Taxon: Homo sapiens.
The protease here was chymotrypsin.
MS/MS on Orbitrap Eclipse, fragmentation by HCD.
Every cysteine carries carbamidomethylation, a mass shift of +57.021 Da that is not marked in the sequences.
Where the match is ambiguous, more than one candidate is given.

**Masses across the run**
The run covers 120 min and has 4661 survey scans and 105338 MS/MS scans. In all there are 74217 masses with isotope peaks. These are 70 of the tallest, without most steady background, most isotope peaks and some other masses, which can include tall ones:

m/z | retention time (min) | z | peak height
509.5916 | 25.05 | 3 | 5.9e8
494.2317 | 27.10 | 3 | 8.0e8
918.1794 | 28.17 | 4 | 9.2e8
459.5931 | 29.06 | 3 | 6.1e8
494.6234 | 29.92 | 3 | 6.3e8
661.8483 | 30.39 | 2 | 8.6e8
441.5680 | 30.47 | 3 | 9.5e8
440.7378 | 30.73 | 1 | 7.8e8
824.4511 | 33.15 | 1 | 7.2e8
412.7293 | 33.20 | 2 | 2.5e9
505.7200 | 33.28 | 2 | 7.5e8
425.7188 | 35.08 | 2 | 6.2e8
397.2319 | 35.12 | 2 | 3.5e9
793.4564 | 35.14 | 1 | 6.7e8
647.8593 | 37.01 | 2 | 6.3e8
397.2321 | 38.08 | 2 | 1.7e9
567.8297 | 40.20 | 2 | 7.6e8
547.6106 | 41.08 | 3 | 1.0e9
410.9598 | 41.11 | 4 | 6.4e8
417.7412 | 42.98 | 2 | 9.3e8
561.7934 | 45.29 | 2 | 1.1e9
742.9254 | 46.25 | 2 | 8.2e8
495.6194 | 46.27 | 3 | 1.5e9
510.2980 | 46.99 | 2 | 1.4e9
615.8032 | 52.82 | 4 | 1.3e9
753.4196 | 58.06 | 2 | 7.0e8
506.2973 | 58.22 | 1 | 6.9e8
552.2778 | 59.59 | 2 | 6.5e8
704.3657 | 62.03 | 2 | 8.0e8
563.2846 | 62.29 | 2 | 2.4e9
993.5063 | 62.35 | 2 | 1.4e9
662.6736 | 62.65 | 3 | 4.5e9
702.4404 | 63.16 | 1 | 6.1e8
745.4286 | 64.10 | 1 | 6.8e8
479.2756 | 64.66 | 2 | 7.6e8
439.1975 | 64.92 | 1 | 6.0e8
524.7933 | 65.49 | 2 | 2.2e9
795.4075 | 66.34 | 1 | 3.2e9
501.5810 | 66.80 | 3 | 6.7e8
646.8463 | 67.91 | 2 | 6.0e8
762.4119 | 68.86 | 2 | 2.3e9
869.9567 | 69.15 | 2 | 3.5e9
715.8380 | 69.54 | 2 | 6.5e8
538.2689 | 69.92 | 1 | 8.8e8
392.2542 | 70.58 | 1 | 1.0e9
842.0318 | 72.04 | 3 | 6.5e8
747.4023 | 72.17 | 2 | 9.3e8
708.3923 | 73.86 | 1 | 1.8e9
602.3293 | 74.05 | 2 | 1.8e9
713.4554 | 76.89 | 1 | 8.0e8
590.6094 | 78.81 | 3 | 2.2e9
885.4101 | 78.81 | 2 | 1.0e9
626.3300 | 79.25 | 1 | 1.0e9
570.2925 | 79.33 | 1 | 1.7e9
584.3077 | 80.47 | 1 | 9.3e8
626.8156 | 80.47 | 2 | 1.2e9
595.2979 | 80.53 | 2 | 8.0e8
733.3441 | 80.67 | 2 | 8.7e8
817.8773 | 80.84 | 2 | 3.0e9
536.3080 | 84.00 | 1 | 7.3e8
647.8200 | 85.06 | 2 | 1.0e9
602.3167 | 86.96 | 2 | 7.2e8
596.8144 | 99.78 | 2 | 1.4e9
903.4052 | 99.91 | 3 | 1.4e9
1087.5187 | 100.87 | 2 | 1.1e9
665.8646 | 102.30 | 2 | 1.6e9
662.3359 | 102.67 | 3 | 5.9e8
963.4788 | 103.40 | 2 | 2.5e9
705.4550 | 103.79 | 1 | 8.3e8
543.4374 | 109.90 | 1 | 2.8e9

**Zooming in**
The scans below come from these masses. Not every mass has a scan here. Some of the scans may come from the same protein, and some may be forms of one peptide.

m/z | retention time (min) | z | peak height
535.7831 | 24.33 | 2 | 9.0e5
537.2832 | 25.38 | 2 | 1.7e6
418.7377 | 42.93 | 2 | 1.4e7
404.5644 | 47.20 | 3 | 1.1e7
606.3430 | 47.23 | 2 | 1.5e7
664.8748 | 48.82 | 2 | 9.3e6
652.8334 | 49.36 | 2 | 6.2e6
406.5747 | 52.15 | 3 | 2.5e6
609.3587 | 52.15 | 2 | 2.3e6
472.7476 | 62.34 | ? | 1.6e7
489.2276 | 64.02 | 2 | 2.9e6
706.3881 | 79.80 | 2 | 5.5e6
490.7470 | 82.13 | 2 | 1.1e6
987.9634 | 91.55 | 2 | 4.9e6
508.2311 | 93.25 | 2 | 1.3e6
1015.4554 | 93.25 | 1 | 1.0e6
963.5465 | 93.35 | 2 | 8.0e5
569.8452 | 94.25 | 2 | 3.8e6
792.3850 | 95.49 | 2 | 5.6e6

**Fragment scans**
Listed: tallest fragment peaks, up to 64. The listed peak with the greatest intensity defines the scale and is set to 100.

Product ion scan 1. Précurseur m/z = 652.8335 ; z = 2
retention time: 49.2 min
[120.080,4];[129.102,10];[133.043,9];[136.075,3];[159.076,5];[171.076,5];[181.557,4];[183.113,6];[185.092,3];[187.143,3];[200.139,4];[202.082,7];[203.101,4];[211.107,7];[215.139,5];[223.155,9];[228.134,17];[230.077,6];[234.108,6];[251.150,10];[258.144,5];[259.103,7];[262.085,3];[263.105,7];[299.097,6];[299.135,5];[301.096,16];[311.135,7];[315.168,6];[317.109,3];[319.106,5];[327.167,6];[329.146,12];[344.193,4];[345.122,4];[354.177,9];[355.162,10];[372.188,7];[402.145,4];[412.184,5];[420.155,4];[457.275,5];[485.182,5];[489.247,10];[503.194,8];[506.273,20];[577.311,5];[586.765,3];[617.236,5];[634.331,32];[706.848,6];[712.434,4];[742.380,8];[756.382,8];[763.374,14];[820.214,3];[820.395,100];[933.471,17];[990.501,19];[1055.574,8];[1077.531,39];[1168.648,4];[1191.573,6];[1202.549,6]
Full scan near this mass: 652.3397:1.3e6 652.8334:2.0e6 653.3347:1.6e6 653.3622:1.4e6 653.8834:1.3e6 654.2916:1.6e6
Matched peaks: F immonium (120.080), a2 (200.139), internal-NS (202.082), b2-NH3 (211.107), b2 (228.134), internal-SGI (258.144), internal-NSG (259.103), b3 (315.168), a4 (344.193), b4-H2O (354.177), b4-NH3 (355.162), b4 (372.188), y4-NH3 (489.247), y4 (506.273), y5 (577.311), y6 (634.331), y7 (763.374), y8 (820.395), y9 (933.471), y10 (990.501), y11 (1077.531), y12 (1191.573)
Top hit: LNSGIGEGAPRSF (99%)

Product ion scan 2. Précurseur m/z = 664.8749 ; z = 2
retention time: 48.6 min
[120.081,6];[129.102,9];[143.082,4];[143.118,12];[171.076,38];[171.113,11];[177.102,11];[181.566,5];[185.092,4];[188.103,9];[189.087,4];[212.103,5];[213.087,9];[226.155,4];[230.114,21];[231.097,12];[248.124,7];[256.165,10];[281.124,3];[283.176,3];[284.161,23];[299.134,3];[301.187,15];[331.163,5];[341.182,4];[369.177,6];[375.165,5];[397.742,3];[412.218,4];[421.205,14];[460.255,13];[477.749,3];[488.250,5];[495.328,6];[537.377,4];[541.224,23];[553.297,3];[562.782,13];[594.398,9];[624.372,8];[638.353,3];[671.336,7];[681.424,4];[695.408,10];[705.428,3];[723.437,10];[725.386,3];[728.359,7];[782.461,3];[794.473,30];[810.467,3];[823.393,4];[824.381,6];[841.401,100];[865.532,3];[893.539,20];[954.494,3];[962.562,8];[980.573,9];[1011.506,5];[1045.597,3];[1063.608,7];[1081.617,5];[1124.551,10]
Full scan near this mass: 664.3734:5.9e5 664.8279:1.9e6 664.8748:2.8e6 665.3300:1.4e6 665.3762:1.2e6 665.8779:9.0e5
Matched peaks: -
Top hit: not identified

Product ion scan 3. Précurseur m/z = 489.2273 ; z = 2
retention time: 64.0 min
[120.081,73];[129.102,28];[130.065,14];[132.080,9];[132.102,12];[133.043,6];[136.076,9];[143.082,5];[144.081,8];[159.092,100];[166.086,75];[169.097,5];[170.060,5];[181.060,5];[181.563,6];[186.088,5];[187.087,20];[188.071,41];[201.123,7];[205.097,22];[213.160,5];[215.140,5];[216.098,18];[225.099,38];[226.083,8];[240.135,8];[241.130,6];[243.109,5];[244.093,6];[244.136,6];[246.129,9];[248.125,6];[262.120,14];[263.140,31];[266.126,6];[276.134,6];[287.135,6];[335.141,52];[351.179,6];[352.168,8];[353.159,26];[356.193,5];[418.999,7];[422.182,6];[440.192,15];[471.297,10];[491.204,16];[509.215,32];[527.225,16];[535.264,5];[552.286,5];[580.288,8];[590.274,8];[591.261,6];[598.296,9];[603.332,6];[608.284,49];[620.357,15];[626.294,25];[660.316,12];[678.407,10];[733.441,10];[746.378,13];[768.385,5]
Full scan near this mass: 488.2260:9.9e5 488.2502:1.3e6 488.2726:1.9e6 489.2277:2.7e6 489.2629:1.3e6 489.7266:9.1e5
Matched peaks: F immonium (120.081), W immonium (159.092), y1 (166.086), internal-QS (216.098), b2 (225.099), internal-HQ (266.126), y2 (352.168), b3 (353.159), b4-H2O (422.182), b4 (440.192), b5-H2O (509.215), b5 (527.225), a6 (598.296), b6-H2O (608.284), b6 (626.294)
Top hit: SHQSSVWF (99%)

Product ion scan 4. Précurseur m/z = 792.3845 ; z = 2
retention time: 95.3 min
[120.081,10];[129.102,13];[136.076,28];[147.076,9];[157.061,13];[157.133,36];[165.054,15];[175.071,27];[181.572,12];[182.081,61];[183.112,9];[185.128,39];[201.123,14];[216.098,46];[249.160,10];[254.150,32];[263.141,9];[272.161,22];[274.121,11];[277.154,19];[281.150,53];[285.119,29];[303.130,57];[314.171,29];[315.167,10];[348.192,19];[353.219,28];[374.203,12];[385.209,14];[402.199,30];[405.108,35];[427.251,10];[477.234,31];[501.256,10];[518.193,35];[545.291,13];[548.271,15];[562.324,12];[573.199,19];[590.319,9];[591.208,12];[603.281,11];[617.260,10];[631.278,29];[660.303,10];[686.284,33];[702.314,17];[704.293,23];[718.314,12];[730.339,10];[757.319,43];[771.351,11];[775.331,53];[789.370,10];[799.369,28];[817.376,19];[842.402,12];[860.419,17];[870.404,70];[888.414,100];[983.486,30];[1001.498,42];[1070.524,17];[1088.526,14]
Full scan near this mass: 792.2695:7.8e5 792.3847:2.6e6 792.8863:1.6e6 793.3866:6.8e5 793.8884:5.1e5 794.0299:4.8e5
Matched peaks: Y immonium (136.076), internal-SS-CO (147.076), internal-SS-H2O (157.061), a2 (157.133), internal-SS (175.071), y1 (182.081), internal-LS-H2O (183.112), b2 (185.128), internal-LS (201.123), internal-SQ (216.098), b3-H2O (254.150), y2-H2O (263.141), b3 (272.161), y2 (281.150), internal-SSQ-H2O (285.119), internal-SSQ (303.130), internal-SQV (315.167), b4-H2O (353.219), internal-SSQV (402.199), internal-CED (405.108), internal-CEDL (518.193), b6 (660.303), b7-H2O (757.319), b7 (775.331), a8 (860.419), b8-H2O (870.404), b8 (888.414), b9-H2O (983.486), b9 (1001.498), b10-H2O (1070.524), b10 (1088.526)
Top hit: ALSVCEDLISSQVY (99%)

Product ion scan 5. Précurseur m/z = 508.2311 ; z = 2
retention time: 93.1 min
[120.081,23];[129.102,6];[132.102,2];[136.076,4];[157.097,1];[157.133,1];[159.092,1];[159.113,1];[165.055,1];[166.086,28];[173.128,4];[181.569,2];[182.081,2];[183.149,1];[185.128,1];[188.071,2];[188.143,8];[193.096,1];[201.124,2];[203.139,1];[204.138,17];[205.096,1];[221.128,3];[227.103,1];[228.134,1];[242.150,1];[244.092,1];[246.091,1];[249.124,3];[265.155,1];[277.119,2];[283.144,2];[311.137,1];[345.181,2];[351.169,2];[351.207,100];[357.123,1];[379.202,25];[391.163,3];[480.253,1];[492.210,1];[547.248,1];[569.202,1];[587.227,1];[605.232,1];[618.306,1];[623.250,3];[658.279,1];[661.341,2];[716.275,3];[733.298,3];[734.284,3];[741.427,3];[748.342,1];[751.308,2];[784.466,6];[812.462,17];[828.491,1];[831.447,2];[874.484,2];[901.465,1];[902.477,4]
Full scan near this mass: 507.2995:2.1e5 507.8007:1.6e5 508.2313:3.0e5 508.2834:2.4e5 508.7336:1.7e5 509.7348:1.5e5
Matched peaks: F immonium (120.081), y1 (166.086), a2 (221.128), internal-AGV (228.134), b2 (249.124), y2 (265.155), internal-FEN (391.163), b4 (492.210), b5 (623.250), b7-H2O (733.298), b7-NH3 (734.284), b7 (751.308)
Top hit: TFENMAGVF (90%)

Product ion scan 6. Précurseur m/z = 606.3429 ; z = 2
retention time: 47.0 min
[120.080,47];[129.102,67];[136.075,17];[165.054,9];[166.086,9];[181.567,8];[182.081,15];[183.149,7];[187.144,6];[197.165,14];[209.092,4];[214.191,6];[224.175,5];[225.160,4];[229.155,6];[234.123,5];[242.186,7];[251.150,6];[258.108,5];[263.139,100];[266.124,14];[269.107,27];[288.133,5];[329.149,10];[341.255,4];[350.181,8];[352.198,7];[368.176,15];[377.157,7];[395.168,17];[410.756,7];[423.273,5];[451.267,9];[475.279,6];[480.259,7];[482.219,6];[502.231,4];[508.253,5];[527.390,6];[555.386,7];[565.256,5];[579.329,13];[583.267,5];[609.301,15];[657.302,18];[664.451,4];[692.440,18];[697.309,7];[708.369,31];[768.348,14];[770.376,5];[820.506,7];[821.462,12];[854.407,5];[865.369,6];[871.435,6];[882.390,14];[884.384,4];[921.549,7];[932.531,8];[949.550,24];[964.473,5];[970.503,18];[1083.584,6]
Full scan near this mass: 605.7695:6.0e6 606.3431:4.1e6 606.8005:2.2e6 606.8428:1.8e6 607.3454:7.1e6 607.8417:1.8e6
Matched peaks: F immonium (120.080), y1 (166.086), a2 (214.191), b2-H2O (224.175), b2-NH3 (225.160), b2 (242.186), internal-IH (251.150), internal-QE (258.108), y2 (263.139), internal-HQ (266.124), y5++ (329.149), b3 (341.255), internal-TIH (352.198), internal-HQE-H2O (377.157), internal-HQE (395.168), b7++ (410.756), internal-VTIH (451.267), b8++ (475.279), internal-TIHQ (480.259), y4-H2O (502.231), internal-IHQE (508.253), a5 (527.390), b5 (555.386), y5 (657.302), a6 (664.451), b6 (692.440), y6 (770.376), b7 (820.506), y7-NH3 (854.407), y7 (871.435), a8 (921.549), b8-NH3 (932.531), b8 (949.550), y8 (970.503), y9 (1083.584)
Top hit: KIVTIHQEPF (99%)

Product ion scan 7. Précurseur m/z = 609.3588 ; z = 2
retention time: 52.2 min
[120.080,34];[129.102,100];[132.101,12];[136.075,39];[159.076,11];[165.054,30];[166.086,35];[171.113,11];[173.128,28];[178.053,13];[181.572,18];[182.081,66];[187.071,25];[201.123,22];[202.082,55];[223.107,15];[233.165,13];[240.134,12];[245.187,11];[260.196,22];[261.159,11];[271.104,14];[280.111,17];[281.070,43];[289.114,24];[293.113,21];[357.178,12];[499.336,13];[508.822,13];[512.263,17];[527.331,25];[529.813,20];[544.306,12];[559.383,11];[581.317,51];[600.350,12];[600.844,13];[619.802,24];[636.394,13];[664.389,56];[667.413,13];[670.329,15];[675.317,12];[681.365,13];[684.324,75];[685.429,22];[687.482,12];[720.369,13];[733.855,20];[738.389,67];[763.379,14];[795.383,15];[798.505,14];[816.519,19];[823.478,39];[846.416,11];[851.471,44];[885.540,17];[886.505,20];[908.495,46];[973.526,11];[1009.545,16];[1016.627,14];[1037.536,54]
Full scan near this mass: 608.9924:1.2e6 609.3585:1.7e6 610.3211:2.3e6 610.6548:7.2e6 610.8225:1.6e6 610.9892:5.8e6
Matched peaks: y1 (132.101), b2 (202.082), y2 (245.187), b3-H2O (271.104), b3 (289.114), y9++ (508.822), y5 (559.383), precursor-H2O++ (600.350), precursor-NH3++ (600.844), y6 (687.482), y7-H2O (798.505), y7 (816.519), b8 (886.505), b9 (973.526), y9 (1016.627)
Top hit: SNSLEKKVSLL (99%)

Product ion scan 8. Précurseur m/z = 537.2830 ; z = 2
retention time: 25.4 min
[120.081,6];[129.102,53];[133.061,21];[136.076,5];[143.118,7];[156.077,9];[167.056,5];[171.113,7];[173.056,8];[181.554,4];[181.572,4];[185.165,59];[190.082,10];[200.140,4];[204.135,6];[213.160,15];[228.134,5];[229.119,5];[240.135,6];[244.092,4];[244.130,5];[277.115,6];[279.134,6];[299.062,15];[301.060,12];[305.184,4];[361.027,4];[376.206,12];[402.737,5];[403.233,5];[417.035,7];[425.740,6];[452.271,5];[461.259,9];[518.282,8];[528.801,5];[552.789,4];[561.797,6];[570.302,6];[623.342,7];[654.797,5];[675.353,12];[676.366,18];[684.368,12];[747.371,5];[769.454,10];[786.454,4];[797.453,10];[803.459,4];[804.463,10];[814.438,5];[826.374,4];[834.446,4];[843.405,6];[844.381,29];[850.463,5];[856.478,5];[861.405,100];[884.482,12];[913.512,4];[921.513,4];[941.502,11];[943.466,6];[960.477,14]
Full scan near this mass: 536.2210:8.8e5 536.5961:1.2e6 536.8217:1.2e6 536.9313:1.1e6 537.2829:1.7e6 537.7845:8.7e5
Matched peaks: y1 (133.061), y2-NH3 (173.056), a2 (185.165), y2 (190.082), b2 (213.160), y3 (277.115), b6 (684.368), a7 (769.454), b7 (797.453), y8-H2O (843.405), y8-NH3 (844.381), y8 (861.405), b8 (884.482), a9 (913.512), b9 (941.502), y9 (960.477)
Top hit: LVGEREISGN (99%)

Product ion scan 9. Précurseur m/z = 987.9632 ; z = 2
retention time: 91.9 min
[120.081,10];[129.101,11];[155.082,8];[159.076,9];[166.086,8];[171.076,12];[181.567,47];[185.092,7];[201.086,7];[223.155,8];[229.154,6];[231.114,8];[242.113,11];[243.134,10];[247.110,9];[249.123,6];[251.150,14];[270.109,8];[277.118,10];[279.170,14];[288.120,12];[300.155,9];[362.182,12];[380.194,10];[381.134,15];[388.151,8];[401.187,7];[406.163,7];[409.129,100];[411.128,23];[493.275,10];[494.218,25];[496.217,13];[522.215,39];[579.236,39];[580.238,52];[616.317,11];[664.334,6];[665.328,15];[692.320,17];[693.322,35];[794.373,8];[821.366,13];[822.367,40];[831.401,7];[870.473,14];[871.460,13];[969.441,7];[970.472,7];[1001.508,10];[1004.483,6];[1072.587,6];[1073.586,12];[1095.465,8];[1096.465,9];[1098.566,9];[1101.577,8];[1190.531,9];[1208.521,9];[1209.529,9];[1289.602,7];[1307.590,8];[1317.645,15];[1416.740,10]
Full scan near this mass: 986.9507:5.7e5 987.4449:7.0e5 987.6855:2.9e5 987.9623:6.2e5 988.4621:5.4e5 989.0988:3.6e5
Matched peaks: F immonium (120.081), y1 (166.086), a2 (249.123), b2 (277.118), y2 (279.170), b3-H2O (388.151), b3 (406.163), b10 (1208.521), b10 isotope (1209.529), b11 (1307.590)
Top hit: EFEASQKCDLVTTGELF picked at isotope +1 (85%); alternatively anything else (15%)

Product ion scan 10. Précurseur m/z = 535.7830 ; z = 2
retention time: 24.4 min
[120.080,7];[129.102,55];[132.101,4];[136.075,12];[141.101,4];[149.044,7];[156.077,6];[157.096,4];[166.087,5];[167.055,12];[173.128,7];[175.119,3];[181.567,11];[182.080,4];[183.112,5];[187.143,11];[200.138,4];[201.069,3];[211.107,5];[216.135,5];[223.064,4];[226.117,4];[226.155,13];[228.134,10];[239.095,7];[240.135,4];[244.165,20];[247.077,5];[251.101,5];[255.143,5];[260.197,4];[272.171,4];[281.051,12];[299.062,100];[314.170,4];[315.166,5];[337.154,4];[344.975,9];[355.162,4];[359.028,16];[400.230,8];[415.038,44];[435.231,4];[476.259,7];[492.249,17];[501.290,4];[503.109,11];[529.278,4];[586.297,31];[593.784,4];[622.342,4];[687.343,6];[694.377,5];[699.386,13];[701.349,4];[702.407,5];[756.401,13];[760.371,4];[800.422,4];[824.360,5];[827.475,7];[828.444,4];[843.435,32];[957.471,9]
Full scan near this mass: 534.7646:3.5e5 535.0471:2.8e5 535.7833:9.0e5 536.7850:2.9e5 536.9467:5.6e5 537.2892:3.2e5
Relative to scan 1, the neutral mass is about 234.10 Da lighter. Recurring here: scan 1's b2 and b3. Shifted by that mass: scan 1's y4 to 272.171 (y2 here), y6 to 400.230 (y4 here), y7 to 529.278 (y5 here), y8 to 586.297 (y6 here), y9 to 699.386 (y7 here).
Matched peaks: y1 (175.119), a2 (200.138), b2-NH3 (211.107), internal-GAP (226.117), b2 (228.134), y2-NH3 (255.143), y2 (272.171), b3 (315.166), b4-NH3 (355.162), y4 (400.230), y5 (529.278), y6 (586.297), y7 (699.386), y8 (756.401), y9 (843.435), y10 (957.471)
Top hit: LNSGIGEGAPR (99%)

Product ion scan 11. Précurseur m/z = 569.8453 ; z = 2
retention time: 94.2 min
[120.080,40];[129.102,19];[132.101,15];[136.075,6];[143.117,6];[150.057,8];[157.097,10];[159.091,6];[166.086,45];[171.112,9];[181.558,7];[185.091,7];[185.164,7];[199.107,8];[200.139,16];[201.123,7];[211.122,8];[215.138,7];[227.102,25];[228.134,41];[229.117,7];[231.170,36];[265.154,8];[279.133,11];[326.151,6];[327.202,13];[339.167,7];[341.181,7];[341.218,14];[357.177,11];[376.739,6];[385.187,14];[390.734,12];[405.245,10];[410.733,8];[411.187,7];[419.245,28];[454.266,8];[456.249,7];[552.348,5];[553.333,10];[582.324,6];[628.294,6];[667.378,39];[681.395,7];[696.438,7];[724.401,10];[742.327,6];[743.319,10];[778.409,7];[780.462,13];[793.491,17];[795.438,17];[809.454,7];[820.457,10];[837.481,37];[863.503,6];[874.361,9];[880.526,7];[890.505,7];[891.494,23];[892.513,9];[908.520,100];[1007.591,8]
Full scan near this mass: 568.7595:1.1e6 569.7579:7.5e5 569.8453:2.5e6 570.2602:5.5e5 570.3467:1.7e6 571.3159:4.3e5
Matched peaks: y1 (132.101), internal-IG-CO (143.117), internal-IG (171.112), a2 (185.091), internal-NI-CO (200.139), internal-NI (228.134), y2 (231.170), internal-IVN (327.202), b3 (341.181), y4-H2O (341.218), b7++ (390.734), b8-NH3++ (410.733), b8++ (419.245), b4 (454.266), internal-PKIVN (552.348), b5 (553.333), b6 (667.378), b7 (780.462), b8-NH3 (820.457), b8 (837.481), a9 (880.526), b9-H2O (890.505), b9-NH3 (891.494), b9 (908.520), b10 (1007.591)
Top hit: DPKIVNIGAVL (99%)

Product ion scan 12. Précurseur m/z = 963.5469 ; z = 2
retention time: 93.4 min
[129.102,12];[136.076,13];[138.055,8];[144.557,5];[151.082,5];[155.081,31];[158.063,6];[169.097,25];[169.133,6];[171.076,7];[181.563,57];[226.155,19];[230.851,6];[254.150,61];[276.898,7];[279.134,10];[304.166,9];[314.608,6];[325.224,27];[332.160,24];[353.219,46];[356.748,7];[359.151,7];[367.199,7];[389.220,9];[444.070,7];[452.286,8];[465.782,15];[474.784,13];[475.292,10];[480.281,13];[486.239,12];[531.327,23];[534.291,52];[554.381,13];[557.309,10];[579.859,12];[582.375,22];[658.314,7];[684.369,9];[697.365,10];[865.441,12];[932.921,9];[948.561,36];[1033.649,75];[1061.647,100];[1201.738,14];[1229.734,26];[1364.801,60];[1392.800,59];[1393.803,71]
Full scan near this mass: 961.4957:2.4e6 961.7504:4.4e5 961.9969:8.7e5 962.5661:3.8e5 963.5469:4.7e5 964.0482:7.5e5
Matched peaks: Y immonium (136.076), internal-PGV (254.150), internal-PAY (332.160), internal-AIPA (353.219), internal-PPTA (367.199), b10-H2O++ (465.782), b10++ (474.784), internal-PPTAI (480.281), internal-PAYPG (486.239), b11++ (531.327), y5 (534.291), a6 (554.381), b12++ (579.859), b6 (582.375), y6 (697.365), y8 (865.441), b10 (948.561), a11 (1033.649), b11 (1061.647), a13 (1201.738), b13 (1229.734), a14 (1364.801), b14 (1392.800), b14 isotope (1393.803)
Top hit: GAVR[+28.0313]AVPPTAIPAYPGVVY (35%); alternatively anything else (65%)

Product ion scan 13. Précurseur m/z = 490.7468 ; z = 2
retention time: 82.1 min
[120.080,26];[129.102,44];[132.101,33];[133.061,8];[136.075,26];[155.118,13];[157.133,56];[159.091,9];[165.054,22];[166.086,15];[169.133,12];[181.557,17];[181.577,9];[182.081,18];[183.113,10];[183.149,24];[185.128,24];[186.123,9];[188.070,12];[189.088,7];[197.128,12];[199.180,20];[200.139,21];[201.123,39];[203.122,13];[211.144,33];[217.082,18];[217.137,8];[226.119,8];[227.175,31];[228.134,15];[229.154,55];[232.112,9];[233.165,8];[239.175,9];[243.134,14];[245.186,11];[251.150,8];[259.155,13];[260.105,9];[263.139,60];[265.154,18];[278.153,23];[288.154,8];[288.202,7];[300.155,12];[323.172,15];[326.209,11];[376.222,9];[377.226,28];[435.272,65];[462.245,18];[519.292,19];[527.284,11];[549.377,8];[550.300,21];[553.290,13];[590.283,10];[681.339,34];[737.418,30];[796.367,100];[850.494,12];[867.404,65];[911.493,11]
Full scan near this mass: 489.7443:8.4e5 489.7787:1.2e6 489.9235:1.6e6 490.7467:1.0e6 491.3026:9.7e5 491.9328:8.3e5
Matched peaks: F immonium (120.080), a2 (157.133), y1 (166.086), b2 (185.128), b3 (300.155), y3 (435.272), y4 (550.300), y5 (681.339), y6 (796.367), y7 (867.404)
Top hit: LADMDLRF (98%)

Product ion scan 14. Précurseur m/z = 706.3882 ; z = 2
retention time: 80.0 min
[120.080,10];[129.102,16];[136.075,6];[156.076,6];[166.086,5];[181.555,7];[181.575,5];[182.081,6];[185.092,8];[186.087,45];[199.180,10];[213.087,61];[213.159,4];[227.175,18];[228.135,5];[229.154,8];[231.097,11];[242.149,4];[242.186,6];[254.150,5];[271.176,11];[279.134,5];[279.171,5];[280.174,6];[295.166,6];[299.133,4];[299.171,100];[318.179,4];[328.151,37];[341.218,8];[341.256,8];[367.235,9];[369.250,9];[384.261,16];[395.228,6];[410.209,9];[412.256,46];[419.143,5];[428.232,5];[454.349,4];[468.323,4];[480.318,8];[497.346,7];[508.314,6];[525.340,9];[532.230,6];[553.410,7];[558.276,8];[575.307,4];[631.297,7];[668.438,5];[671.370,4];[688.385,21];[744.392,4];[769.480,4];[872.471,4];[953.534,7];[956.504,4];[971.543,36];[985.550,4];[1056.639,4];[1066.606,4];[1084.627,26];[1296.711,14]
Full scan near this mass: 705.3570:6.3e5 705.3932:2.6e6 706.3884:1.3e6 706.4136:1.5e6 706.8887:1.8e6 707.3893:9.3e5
Matched peaks: y2-H2O (213.087), y2 (231.097), b2 (242.186), y3 (328.151), b3 (341.256), internal-DTSD (419.143), b5 (553.410), b6 (668.438), b7 (769.480), b9-H2O (953.534), b9 (971.543), a10 (1056.639), b10-H2O (1066.606), b10 (1084.627), b12 (1296.711)
Top hit: IKVIVDTSDLPDP (99%)

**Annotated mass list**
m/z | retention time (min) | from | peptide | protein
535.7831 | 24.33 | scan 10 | LNSGIGEGAPR | GRIN1
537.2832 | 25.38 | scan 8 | LVGEREISGN | GRIN1
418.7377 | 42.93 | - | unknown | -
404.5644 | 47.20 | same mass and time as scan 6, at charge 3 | KIVTIHQEPF | GRIN1
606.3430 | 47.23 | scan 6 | KIVTIHQEPF | GRIN1
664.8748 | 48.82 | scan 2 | unknown | -
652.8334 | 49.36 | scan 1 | LNSGIGEGAPRSF | GRIN1
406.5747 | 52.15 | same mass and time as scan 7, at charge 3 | SNSLEKKVSLL | TRAF3
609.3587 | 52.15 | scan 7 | SNSLEKKVSLL | TRAF3
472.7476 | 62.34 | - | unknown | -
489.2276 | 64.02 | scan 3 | SHQSSVWF | GRIN1
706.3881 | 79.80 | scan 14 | IKVIVDTSDLPDP | TRAF3
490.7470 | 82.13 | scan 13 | LADMDLRF | TRAF3
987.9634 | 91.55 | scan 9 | EFEASQKCDLVTTGELF picked at isotope +1 | GRIN1
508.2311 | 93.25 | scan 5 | TFENMAGVF | GRIN1
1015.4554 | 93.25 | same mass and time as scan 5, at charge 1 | TFENMAGVF | GRIN1
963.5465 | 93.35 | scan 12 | GAVR[+28.0313]AVPPTAIPAYPGVVY (only a guess) | RBFOX2, if the peptide is right
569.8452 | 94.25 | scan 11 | DPKIVNIGAVL | GRIN1
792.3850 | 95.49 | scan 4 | ALSVCEDLISSQVY | GRIN1

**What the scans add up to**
- Scans 1, 3, 4, 5, 6, 8, 9, 10 and 11: 9 peptides of Glutamate receptor ionotropic, NMDA 1 (GRIN1, Q05586). These scans cover residues 23-33, 75-88, 145-152, 248-257, 399-408, 615-627, 737-753 and 809-817 of its 938 residues.
- Scans 7, 13 and 14: 3 peptides of TNF receptor-associated factor 3 (TRAF3, Q13114). These scans cover residues 267-277, 399-406 and 556-568 of its 568 residues.